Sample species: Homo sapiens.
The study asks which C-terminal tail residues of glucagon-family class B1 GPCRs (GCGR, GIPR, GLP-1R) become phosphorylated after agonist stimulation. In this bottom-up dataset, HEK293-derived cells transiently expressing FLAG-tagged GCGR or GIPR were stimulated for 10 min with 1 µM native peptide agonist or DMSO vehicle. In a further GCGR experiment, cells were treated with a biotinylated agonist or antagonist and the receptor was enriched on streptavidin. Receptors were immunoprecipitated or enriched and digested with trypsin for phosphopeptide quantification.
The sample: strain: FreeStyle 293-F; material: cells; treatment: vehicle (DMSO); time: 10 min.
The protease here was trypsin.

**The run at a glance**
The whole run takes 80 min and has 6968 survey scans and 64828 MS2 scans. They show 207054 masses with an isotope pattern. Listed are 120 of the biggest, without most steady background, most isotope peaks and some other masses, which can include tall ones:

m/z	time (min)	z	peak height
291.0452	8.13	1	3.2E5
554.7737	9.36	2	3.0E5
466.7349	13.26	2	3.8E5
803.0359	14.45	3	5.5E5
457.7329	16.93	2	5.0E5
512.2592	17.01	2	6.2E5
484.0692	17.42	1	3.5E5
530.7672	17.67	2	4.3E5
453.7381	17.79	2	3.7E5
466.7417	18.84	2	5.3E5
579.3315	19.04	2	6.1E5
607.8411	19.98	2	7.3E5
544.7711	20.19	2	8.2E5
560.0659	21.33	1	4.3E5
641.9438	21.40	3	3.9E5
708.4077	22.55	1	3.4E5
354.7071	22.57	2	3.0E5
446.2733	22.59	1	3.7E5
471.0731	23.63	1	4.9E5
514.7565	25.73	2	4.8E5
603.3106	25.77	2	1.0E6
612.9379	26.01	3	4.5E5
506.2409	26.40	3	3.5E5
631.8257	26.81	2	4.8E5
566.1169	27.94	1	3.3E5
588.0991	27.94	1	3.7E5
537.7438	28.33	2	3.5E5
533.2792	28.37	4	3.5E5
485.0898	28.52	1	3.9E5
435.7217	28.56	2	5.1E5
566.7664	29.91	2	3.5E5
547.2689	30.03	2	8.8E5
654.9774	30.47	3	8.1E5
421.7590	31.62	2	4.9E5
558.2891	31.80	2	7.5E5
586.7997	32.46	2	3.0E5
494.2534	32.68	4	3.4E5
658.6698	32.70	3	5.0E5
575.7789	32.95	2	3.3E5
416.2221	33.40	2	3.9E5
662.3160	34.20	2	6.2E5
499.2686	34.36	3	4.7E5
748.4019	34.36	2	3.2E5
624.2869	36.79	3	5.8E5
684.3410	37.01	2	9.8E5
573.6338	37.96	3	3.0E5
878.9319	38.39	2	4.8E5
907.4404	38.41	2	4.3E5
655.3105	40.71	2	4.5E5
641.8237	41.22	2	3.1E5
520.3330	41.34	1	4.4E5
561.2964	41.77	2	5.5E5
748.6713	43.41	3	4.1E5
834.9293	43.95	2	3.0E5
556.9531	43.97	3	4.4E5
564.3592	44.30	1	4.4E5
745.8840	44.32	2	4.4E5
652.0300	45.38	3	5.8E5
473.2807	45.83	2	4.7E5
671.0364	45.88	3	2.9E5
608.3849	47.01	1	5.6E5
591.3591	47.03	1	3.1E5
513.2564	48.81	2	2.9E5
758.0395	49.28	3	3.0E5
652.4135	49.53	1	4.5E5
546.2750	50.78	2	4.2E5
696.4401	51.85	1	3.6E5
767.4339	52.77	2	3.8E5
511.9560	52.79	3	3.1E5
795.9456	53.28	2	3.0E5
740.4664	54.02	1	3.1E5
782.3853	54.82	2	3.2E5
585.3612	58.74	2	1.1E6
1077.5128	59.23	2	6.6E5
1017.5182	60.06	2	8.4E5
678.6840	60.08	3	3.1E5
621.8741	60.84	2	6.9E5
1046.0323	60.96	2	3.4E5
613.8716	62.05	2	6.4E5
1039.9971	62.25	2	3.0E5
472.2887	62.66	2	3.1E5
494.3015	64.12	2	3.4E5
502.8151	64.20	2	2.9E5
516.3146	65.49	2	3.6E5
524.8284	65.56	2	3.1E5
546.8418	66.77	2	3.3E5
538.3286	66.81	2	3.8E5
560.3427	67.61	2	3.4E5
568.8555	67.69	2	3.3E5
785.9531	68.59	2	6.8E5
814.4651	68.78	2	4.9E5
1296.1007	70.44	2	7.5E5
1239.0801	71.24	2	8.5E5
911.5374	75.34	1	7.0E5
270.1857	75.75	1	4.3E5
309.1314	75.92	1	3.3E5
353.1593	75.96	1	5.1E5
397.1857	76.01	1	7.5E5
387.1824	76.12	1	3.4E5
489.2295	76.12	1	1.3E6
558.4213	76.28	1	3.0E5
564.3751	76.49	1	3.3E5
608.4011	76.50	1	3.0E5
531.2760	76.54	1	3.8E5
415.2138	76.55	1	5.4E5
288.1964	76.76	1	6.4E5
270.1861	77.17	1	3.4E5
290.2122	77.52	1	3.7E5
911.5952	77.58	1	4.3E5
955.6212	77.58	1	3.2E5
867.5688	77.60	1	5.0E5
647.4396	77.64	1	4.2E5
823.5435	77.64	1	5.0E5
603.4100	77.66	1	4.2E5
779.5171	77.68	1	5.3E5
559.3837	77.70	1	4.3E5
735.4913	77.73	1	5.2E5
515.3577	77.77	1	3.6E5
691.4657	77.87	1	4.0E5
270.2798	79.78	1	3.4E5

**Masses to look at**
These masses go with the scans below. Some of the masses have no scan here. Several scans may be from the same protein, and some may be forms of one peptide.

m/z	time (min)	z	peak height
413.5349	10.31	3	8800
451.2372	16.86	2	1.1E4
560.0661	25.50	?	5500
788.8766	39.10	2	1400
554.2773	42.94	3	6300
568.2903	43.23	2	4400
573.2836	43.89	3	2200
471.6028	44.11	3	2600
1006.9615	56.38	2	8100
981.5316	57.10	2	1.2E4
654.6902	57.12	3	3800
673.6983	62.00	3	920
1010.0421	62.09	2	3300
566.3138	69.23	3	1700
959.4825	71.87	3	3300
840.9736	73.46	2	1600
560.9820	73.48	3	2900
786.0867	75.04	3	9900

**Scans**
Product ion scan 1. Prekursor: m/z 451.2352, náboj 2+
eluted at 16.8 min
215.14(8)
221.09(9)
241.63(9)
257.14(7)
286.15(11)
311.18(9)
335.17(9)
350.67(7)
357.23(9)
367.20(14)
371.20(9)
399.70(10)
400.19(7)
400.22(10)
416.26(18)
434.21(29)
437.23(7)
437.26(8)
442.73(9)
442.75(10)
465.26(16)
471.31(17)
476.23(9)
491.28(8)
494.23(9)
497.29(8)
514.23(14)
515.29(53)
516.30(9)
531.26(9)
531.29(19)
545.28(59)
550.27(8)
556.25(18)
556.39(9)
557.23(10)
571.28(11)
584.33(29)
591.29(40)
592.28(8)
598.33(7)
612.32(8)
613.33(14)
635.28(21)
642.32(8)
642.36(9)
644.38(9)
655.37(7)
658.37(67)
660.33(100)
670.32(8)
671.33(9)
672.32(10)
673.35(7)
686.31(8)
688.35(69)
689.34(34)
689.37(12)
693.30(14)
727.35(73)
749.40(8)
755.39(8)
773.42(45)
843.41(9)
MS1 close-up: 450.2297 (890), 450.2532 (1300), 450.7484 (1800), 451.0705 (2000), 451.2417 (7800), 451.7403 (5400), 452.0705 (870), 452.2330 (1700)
Fragment matches: 311.18 (b2+) | 437.26 (a4+) | 442.73 (prec-NH3++) | 465.26 (b4+) | 476.23 (y4-H2O+) | 494.23 (y4+) | 514.23 (int(PPGFD)) | 584.33 (a5+) | 591.29 (y5+) | 612.32 (b5+) | 670.32 (y6-H2O+) | 688.35 (y6+) | 727.35 (b6+)
Peptide matches:
  [Carbamidomethyl]-RPPGFDR (confidence 85%)
Source protein: Dolichyl-diphosphooligosaccharide--protein glycosyltransferase subunit STT3A (STT3A, P46977)

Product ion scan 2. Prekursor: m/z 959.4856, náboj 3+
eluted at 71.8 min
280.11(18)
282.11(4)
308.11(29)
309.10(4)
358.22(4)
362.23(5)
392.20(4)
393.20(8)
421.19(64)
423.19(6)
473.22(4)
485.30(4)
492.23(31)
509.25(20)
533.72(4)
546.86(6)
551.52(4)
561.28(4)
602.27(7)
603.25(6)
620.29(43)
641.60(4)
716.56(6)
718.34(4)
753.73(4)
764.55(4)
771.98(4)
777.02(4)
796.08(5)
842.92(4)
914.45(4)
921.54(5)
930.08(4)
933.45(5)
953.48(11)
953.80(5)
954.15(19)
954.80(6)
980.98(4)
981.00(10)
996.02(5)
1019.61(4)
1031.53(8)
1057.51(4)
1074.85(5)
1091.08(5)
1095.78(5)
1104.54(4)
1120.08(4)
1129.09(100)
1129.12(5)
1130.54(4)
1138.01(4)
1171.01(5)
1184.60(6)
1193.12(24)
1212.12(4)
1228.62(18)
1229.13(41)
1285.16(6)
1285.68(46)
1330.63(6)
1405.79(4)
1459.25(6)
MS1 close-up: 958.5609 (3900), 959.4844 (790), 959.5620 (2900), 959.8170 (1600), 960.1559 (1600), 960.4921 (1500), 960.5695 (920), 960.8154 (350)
Fragment matches: 280.11 (a2+) | 308.11 (b2+) | 393.20 (a3+) | 421.19 (b3+) | 492.23 (b4+) | 602.27 (b5-H2O+) | 603.25 (b5-NH3+) | 620.29 (b5+) | 953.48 (prec-H2O+++) | 953.80 (prec-NH3+++) | 1104.54 (y9+) | 1120.08 (y19-H2O++) | 1129.09 (y19++) | 1184.60 (y20-NH3++) | 1193.12 (y20++) | 1228.62 (y21++) | 1229.13 (y21++ isotope) | 1285.16 (y22++)
Peptide matches:
  C[Carbamidomethyl]FLAQPVTLLDIYTHWQQTSELGR (confidence 60%)
Source protein: Treacle protein (TCOF1, Q13428), if the peptide is right

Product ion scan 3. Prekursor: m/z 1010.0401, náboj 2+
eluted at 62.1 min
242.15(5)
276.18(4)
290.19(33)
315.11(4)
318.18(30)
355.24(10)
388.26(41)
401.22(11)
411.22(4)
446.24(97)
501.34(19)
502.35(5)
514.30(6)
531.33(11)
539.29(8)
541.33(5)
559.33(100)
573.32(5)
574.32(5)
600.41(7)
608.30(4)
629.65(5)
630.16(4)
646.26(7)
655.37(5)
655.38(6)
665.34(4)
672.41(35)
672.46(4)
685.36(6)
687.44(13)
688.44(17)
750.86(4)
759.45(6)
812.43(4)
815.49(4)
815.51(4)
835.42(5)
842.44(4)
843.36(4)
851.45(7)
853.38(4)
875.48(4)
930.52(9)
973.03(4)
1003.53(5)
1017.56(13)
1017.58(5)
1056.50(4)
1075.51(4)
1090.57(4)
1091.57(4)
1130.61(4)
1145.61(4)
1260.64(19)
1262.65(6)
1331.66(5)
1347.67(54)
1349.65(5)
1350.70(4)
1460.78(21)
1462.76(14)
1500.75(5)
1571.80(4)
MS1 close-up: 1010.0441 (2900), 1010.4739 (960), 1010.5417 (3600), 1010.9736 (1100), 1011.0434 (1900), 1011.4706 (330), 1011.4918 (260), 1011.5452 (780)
Fragment matches: 242.15 (int(IQ)) | 290.19 (a2+) | 318.18 (b2+) | 355.24 (int(IQL)) | 388.26 (y3+) | 446.24 (b3+) | 501.34 (y4+) | 531.33 (a4+) | 559.33 (b4+) | 573.32 (y10++) | 600.41 (y5+) | 655.38 (b5-NH3+) | 665.34 (y12-H2O++) | 672.41 (b5+) | 687.44 (y6+) | 759.45 (b6+) | 815.51 (y7+) | 842.44 (y15-H2O++) | 851.45 (y15++) | 930.52 (y8+) | 1017.56 (y9+) | 1145.61 (y10+) | 1260.64 (y11+) | 1347.67 (y12+) | 1460.78 (y13+) | 1500.75 (b13-H2O+)
Peptide matches:
  [Carbamidomethyl]-FIQLLSDQSDQSVLIQK (confidence 75%)
Source protein: Importin-7 (IPO7, O95373), if the peptide is right

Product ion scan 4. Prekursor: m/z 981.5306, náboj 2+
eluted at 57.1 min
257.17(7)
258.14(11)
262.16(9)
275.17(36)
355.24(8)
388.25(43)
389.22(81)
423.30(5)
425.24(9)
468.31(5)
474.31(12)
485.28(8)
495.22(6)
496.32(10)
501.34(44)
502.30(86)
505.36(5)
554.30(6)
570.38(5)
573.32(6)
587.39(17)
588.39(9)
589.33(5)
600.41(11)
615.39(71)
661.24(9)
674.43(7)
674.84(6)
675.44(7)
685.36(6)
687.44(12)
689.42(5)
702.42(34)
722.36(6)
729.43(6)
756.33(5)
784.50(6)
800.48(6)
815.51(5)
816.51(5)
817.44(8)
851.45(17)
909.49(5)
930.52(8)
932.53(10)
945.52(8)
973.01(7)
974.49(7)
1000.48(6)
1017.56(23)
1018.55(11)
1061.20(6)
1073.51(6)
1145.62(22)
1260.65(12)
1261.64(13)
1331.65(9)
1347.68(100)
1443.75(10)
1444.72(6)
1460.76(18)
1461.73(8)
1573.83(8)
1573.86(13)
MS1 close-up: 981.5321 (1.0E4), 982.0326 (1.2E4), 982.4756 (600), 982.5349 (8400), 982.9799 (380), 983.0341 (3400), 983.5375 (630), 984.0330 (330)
Fragment matches: 258.14 (y2-NH3+) | 275.17 (y2+) | 355.24 (int(IQL)) | 388.25 (y3+) | 389.22 (b3+) | 474.31 (a4+) | 485.28 (b4-NH3+) | 501.34 (y4+) | 502.30 (b4+) | 587.39 (a5+) | 600.41 (y5+) | 615.39 (b5+) | 674.43 (a6+) | 687.44 (y6+) | 702.42 (b6+) | 722.36 (y13-NH3++) | 817.44 (b7+) | 851.45 (y15++) | 930.52 (y8+) | 945.52 (b8+) | 973.01 (prec-NH3++) | 1017.56 (y9+) | 1145.62 (y10+) | 1260.65 (y11+) | 1347.68 (y12+) | 1443.75 (y13-NH3+) | 1460.76 (y13+) | 1461.73 (b13+) | 1573.83 (y14+)
Peptide matches:
  FIQLLSDQSDQSVLIQK (confidence 99%)
Source protein: Importin-7 (IPO7, O95373)

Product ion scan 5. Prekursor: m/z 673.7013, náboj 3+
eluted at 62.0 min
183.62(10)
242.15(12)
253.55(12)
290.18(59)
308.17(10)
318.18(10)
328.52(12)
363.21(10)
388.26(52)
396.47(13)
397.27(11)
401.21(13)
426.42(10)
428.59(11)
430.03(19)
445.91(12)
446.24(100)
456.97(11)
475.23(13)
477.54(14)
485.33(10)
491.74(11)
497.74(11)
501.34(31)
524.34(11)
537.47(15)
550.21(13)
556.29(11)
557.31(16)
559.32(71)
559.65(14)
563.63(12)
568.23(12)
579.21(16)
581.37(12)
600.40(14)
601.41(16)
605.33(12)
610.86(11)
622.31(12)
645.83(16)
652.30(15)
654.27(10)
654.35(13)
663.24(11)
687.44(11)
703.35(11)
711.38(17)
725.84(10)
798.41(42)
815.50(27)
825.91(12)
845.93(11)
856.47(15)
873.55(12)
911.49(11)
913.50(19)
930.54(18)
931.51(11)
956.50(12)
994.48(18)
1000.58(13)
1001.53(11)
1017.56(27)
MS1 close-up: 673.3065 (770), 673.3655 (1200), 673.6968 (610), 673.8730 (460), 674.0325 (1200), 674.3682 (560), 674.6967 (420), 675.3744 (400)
Relative to scan 4, the neutral mass is about 57.04 Da heavier. Shared peaks include scan 4's y3+, y4+, y5+, y6+, y8+ and y9+.
Fragment matches: 242.15 (int(IQ)) | 290.18 (a2+) | 318.18 (b2+) | 388.26 (y3+) | 446.24 (b3+) | 501.34 (y4+) | 559.32 (b4+) | 600.40 (y5+) | 622.31 (y11-NH3++) | 687.44 (y6+) | 815.50 (y7+) | 856.47 (b7-H2O+) | 913.50 (y8-NH3+) | 930.54 (y8+) | 1017.56 (y9+)
Peptide matches:
  [Carbamidomethyl]-FIQLLSDQSDQSVLIQK (confidence 75%)
Source protein: Importin-7 (IPO7, O95373), if the peptide is right

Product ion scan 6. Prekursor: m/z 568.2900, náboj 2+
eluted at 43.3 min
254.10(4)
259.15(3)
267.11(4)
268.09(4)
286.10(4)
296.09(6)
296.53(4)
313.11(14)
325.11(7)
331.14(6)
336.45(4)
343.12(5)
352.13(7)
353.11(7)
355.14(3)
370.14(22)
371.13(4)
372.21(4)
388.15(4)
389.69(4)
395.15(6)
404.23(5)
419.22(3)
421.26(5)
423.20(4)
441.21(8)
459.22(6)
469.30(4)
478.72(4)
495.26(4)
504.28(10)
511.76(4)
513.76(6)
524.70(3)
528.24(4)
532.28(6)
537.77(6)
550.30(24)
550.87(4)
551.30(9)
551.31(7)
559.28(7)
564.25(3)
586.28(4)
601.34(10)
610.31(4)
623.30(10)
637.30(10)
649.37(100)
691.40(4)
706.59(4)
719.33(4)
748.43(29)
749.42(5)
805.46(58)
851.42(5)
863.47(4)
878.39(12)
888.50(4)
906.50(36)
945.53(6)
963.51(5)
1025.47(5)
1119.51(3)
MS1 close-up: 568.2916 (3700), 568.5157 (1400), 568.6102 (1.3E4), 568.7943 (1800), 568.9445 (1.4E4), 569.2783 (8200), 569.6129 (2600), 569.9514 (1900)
Fragment matches: 313.11 (b3-H2O+) | 370.14 (b4-H2O+) | 388.15 (b4+) | 404.23 (y3-NH3+) | 421.26 (y3+) | 550.30 (y4+) | 586.28 (b6+) | 649.37 (y5+) | 748.43 (y6+) | 805.46 (y7+) | 888.50 (y8-H2O+) | 906.50 (y8+) | 945.53 (y9-H2O+)
Peptide matches:
  [Carbamidomethyl]-DGTGVVEFVR (confidence 70%)
Source protein: Serine/arginine-rich splicing factor 1 (SRSF1, Q07955), if the peptide is right

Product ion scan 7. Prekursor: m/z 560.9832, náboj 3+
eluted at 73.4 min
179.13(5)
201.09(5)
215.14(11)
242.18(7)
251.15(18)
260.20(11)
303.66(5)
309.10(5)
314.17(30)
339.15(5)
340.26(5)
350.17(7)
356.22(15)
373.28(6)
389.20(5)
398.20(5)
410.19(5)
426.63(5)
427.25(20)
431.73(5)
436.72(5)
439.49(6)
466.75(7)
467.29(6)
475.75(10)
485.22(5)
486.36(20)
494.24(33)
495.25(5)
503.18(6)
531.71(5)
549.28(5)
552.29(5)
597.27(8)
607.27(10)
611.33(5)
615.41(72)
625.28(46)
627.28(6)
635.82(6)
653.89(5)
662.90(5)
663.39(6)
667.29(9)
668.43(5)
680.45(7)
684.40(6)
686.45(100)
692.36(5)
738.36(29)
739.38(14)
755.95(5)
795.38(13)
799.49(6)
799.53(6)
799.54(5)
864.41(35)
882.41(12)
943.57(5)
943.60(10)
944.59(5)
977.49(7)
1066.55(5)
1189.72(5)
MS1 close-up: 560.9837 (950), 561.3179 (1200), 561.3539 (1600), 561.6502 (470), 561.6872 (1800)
Fragment matches: 201.09 (int(AE)) | 251.15 (int(LH)) | 260.20 (y2+) | 314.17 (int(LAE)) | 356.22 (int(EIL)) | 373.28 (y3+) | 398.20 (b8++) | 427.25 (int(LAEI)) | 486.36 (y4+) | 494.24 (b5+) | 607.27 (b6-H2O+) | 615.41 (y5+) | 625.28 (b6+) | 653.89 (y12-H2O++) | 662.90 (y12++) | 668.43 (y6-H2O+) | 686.45 (y6+) | 738.36 (b7+) | 795.38 (b8+) | 799.53 (y7+) | 864.41 (b9-H2O+) | 882.41 (b9+) | 943.57 (y9+) | 977.49 (b10-H2O+) | 1066.55 (b11+)
Peptide matches:
  DGALHMIGSLAEILLK (confidence 99%)
Source protein: Importin-7 (IPO7, O95373)

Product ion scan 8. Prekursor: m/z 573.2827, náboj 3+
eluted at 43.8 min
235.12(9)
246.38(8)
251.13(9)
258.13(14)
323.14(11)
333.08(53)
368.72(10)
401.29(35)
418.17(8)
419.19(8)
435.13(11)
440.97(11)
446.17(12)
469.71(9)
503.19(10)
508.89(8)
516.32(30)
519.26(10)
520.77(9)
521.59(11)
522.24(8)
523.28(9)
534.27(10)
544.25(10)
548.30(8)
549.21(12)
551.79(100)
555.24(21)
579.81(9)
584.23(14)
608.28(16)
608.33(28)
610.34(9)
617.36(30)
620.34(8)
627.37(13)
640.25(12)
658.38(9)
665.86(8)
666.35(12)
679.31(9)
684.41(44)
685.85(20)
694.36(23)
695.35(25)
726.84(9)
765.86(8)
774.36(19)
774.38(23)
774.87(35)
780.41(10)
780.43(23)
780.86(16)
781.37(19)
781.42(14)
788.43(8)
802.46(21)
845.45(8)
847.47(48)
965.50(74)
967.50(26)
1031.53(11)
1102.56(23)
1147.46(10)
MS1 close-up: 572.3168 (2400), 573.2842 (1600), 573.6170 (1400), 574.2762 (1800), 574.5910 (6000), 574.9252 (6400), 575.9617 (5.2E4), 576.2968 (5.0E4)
Fragment matches: 333.08 (int(C[Carbamidomethyl]GD)) | 401.29 (y3+) | 446.17 (int(C[Carbamidomethyl]GDI)) | 469.71 (b8++) | 503.19 (b4+) | 516.32 (y4+) | 551.79 (y9++) | 608.33 (y10++) | 617.36 (y5+) | 685.85 (y12-NH3++) | 694.36 (y12++) | 765.86 (y13-NH3++) | 774.36 (y13++) | 780.43 (y6+) | 965.50 (y8+) | 1102.56 (y9+)
Peptide matches:
  [Carbamidomethyl]-IC[Carbamidomethyl]GDIHGQYTDLLR (confidence 85%)
Source protein: Serine/threonine-protein phosphatase PP1-beta catalytic subunit (PPP1CB, P62140)

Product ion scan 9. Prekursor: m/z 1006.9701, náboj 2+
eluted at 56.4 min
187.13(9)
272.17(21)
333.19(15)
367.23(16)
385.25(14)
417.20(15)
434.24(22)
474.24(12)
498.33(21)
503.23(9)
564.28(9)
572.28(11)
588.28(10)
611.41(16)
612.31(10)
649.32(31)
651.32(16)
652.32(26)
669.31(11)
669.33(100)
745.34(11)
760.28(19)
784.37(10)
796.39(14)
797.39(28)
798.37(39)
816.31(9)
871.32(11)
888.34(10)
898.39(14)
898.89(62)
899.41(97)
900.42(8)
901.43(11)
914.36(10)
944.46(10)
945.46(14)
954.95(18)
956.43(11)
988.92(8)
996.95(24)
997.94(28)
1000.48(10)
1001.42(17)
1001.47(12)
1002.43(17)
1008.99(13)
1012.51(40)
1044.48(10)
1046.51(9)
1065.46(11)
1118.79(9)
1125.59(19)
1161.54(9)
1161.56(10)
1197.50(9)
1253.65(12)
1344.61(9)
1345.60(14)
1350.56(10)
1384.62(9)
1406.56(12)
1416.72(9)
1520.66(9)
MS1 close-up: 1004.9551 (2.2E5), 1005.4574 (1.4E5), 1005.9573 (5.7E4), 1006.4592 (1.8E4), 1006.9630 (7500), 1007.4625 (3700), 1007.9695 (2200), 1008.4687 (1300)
Fragment matches: 272.17 (y2+) | 572.28 (y5+) | 651.32 (y6-H2O+) | 669.33 (y6+) | 760.28 (b6+) | 798.37 (y7+) | 871.32 (b7-NH3+) | 888.34 (b7+) | 956.43 (y16++) | 1001.42 (b8+) | 1002.43 (b8+ isotope) | 1012.51 (y9+) | 1125.59 (y10+) | 1253.65 (y11+) | 1344.61 (b11+) | 1345.60 (b11+ isotope) | 1416.72 (y12+)
Peptide matches:
  TMGFC[Carbamidomethyl]YQILTEPNADPR (confidence 99%)
Source protein: Importin-7 (IPO7, O95373)

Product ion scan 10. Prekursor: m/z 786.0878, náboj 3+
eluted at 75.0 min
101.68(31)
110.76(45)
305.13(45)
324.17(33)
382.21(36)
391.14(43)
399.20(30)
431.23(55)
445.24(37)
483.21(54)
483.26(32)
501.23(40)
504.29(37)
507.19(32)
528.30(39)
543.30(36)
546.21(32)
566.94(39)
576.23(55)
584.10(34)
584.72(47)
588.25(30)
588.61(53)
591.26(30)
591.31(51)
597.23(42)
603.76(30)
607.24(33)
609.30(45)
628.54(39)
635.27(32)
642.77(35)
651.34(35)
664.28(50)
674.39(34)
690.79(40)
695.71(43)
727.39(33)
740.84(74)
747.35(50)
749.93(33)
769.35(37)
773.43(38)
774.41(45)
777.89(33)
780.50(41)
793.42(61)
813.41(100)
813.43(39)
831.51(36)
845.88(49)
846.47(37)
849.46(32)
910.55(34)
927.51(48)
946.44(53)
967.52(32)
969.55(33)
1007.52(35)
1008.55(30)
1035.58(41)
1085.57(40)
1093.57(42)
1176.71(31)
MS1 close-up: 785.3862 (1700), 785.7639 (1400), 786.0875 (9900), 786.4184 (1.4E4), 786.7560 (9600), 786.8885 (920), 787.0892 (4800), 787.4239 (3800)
Fragment matches: 399.20 (y3+) | 609.30 (y5-H2O+) | 813.41 (y7+) | 1007.52 (y18++) | 1093.57 (y20++)
Peptide matches:
  AVTAM[Oxidation]GILNTIDTLLSVVEDHK (confidence 60%)
Source protein: Importin-7 (IPO7, O95373), if the peptide is right

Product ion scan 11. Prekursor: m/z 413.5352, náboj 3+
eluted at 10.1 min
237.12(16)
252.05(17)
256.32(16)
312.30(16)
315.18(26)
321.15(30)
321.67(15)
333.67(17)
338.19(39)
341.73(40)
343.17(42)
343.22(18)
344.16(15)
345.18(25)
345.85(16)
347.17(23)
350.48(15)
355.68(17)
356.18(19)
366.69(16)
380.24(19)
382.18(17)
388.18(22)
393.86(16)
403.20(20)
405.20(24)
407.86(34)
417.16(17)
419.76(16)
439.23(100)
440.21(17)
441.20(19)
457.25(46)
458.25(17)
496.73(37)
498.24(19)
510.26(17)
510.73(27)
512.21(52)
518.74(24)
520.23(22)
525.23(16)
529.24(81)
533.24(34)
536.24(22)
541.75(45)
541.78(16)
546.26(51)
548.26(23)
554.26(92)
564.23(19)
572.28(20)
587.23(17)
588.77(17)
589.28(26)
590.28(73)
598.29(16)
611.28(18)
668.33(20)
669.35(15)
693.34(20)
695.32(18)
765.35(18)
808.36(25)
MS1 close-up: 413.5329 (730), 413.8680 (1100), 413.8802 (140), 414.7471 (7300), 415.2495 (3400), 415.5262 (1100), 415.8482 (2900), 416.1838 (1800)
Fragment matches: 315.18 (a2+) | 338.19 (y2+) | 343.17 (b2+) | 347.17 (y5-NH3++) | 355.68 (y5++) | 407.86 (prec-NH3+++) | 439.23 (y3+) | 440.21 (y7-NH3++) | 512.21 (b4-NH3+) | 529.24 (b4+) | 536.24 (y4-H2O+) | 554.26 (y4+) | 693.34 (y5-NH3+) | 808.36 (y6-NH3+)
Peptide matches:
  [Carbamidomethyl]-READRDTYR (confidence 45%)
  RE[Carbamidomethyl]ADRDTYR (confidence 25%)
These differ only in where the modification sits.
Source protein: Putative ribosomal protein eS10-like (RPS10P5, Q9NQ39), if the peptide is right

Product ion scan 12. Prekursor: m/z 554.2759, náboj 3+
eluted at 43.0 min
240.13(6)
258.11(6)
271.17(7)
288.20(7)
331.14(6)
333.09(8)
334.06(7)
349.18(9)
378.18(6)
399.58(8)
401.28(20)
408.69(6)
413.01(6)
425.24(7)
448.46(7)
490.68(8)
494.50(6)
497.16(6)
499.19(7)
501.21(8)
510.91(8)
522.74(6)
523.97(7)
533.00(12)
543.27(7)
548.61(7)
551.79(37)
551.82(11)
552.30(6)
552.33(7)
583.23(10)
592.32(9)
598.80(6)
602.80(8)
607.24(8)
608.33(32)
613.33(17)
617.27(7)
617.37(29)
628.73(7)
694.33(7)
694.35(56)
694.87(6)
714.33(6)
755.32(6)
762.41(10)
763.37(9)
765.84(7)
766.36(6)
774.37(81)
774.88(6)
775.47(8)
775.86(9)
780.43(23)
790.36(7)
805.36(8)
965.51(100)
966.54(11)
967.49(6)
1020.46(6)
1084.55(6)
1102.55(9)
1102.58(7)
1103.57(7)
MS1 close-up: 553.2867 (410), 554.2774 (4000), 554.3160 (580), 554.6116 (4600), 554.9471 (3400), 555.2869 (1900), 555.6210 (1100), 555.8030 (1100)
Relative to scan 8, the neutral mass is about 57.02 Da lighter. Recurring here: scan 8's y5+, y6+, y8+, y9+, y9++, y10++, y12++ and y13++.
Fragment matches: 288.20 (y2+) | 331.14 (b3+) | 333.09 (int(C[Carbamidomethyl]GD)) | 401.28 (y3+) | 522.74 (b9++) | 543.27 (y9-NH3++) | 551.79 (y9++) | 608.33 (y10++) | 617.37 (y5+) | 694.35 (y12++) | 762.41 (y6-H2O+) | 774.37 (y13++) | 780.43 (y6+) | 965.51 (y8+) | 1084.55 (y9-H2O+) | 1102.55 (y9+)
Peptide matches:
  IC[Carbamidomethyl]GDIHGQYTDLLR (confidence 99%)
Source protein: Serine/threonine-protein phosphatase PP1-beta catalytic subunit (PPP1CB, P62140)

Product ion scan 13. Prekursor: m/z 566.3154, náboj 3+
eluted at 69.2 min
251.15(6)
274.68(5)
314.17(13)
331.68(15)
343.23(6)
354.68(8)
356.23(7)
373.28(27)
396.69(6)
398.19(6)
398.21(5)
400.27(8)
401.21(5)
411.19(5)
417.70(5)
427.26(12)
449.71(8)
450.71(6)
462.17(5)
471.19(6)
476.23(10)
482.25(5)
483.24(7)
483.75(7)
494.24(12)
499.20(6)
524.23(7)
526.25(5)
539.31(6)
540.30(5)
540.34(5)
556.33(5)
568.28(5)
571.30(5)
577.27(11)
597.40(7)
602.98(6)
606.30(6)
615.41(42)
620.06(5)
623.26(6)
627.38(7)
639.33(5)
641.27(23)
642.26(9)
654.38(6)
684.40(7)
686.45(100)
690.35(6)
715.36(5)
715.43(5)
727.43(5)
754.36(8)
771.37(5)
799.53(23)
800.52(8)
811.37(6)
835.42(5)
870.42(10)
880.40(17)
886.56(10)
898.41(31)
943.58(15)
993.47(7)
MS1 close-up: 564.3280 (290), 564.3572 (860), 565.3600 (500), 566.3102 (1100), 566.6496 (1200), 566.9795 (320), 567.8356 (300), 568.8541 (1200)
Relative to scan 7, the neutral mass is about 16.00 Da heavier. The peaks in common include scan 7's b5+, y3+, y5+, y6+, y7+ and y9+. Shifted by that mass: scan 7's b6+ to 641.27, b7+ to 754.36, b8+ to 811.37, b9+ to 898.41.
Fragment matches: 251.15 (int(LH)) | 314.17 (int(LAE)) | 373.28 (y3+) | 398.19 (int(LHM[Oxidation])) | 400.27 (y7++) | 401.21 (int(SLAE)) | 427.26 (int(LAEI)) | 449.71 (b9++) | 476.23 (b5-H2O+) | 494.24 (b5+) | 577.27 (b6-CH4SO+) | 597.40 (y5-H2O+) | 606.30 (b12++) | 615.41 (y5+) | 623.26 (b6-H2O+) | 641.27 (b6+) | 686.45 (y6+) | 690.35 (b7-CH4SO+) | 727.43 (y13++) | 754.36 (b7+) | 799.53 (y7+) | 811.37 (b8+) | 870.42 (a9+) | 880.40 (b9-H2O+) | 886.56 (y8+) | 898.41 (b9+) | 943.58 (y9+) | 993.47 (b10-H2O+)
Peptide matches:
  DGALHM[Oxidation]IGSLAEILLK (confidence 99%)
Source protein: Importin-7 (IPO7, O95373)

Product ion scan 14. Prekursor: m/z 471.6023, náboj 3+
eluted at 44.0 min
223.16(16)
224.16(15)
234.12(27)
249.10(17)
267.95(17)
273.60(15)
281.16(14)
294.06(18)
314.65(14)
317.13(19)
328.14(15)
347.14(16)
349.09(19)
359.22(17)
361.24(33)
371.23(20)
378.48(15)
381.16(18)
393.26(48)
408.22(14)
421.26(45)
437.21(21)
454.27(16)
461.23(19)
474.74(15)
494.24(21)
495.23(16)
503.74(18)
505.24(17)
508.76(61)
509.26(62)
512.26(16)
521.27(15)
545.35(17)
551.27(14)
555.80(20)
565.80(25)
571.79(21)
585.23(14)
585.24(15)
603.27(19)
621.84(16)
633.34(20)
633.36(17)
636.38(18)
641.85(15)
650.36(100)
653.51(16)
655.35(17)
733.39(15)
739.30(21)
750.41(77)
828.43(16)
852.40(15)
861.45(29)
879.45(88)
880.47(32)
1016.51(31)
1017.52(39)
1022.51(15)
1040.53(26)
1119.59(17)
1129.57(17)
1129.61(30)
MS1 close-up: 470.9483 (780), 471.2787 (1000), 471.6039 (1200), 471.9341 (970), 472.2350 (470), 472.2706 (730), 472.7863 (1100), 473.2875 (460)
Fragment matches: 361.24 (y3+) | 494.24 (int(LHEN)) | 508.76 (y8++) | 509.26 (y8++ isotope) | 621.84 (y10++) | 636.38 (y5+) | 641.85 (y11-NH3++) | 650.36 (y11++) | 733.39 (y6-NH3+) | 750.41 (y6+) | 861.45 (y7-H2O+) | 879.45 (y7+) | 1016.51 (y8+) | 1017.52 (y8+ isotope) | 1129.61 (y9+)
Peptide matches:
  IGILHENFQTLK (confidence 99%)
Source protein: Cytoplasmic dynein 1 light intermediate chain 1 (DYNC1LI1, Q9Y6G9)

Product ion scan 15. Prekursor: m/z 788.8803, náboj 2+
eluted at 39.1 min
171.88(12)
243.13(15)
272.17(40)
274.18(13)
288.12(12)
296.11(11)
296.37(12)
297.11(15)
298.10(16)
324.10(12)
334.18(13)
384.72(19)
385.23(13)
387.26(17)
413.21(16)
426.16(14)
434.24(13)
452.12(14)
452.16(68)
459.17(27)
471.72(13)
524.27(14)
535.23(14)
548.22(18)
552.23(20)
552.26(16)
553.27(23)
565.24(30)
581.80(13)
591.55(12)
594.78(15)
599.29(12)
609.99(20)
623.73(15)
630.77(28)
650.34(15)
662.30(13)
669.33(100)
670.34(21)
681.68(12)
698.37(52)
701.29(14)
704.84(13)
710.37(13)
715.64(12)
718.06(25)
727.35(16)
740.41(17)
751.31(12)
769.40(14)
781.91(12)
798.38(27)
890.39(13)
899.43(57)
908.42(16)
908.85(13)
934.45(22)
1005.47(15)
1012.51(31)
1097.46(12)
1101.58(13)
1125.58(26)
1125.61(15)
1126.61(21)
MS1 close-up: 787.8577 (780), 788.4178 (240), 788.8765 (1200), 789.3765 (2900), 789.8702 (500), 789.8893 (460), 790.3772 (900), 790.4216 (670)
Relative to scan 9, this peptide measures about 436.18 Da lighter. The peaks in common include scan 9's y2+, y6+, y7+, y9+ and y10+. Moved by the same mass: that scan's b6+ to 324.10 (b2+ here), b7+ to 452.16 (b3+ here), b8+ to 565.24 (b4+ here), b11+ to 908.42 (b7+ here).
Fragment matches: 272.17 (y2+) | 296.11 (a2+) | 324.10 (b2+) | 452.16 (b3+) | 548.22 (b4-NH3+) | 565.24 (b4+) | 669.33 (y6+) | 798.38 (y7+) | 890.39 (b7-H2O+) | 899.43 (y8+) | 908.42 (b7+) | 1005.47 (b8+) | 1012.51 (y9+) | 1125.58 (y10+)
Peptide matches:
  C[Carbamidomethyl]YQILTEPNADPR (confidence 99%)
Source protein: Importin-7 (IPO7, O95373)

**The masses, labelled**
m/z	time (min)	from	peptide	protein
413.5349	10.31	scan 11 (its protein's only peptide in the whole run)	[Carbamidomethyl]-READRDTYR (only a guess)	RPS10P5, if the peptide is right (rests on one peptide)
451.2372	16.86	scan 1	[Carbamidomethyl]-RPPGFDR	STT3A
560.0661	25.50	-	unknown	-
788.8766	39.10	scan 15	C[Carbamidomethyl]YQILTEPNADPR	IPO7
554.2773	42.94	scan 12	IC[Carbamidomethyl]GDIHGQYTDLLR	PPP1CB
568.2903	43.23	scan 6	[Carbamidomethyl]-DGTGVVEFVR (uncertain)	SRSF1, if the peptide is right
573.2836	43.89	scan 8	[Carbamidomethyl]-IC[Carbamidomethyl]GDIHGQYTDLLR	PPP1CB
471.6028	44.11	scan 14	IGILHENFQTLK	DYNC1LI1
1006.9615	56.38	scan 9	TMGFC[Carbamidomethyl]YQILTEPNADPR	IPO7
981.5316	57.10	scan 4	FIQLLSDQSDQSVLIQK	IPO7
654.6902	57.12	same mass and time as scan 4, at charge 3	FIQLLSDQSDQSVLIQK	IPO7
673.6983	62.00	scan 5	[Carbamidomethyl]-FIQLLSDQSDQSVLIQK (uncertain)	IPO7, if the peptide is right
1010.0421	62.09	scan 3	[Carbamidomethyl]-FIQLLSDQSDQSVLIQK (uncertain)	IPO7, if the peptide is right
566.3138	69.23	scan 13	DGALHM[Oxidation]IGSLAEILLK	IPO7
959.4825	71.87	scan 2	C[Carbamidomethyl]FLAQPVTLLDIYTHWQQTSELGR (uncertain)	TCOF1, if the peptide is right
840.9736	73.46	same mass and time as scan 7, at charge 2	DGALHMIGSLAEILLK	IPO7
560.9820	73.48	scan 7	DGALHMIGSLAEILLK	IPO7
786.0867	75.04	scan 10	AVTAM[Oxidation]GILNTIDTLLSVVEDHK (uncertain)	IPO7, if the peptide is right

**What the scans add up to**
- Scans 4, 7, 9, 13 and 15: 4 peptides of Importin-7 (IPO7, O95373). These scans cover residues 185-201, 411-427 and 430-445 of its 1038 residues. Scans 3, 5 and 10 may belong here too.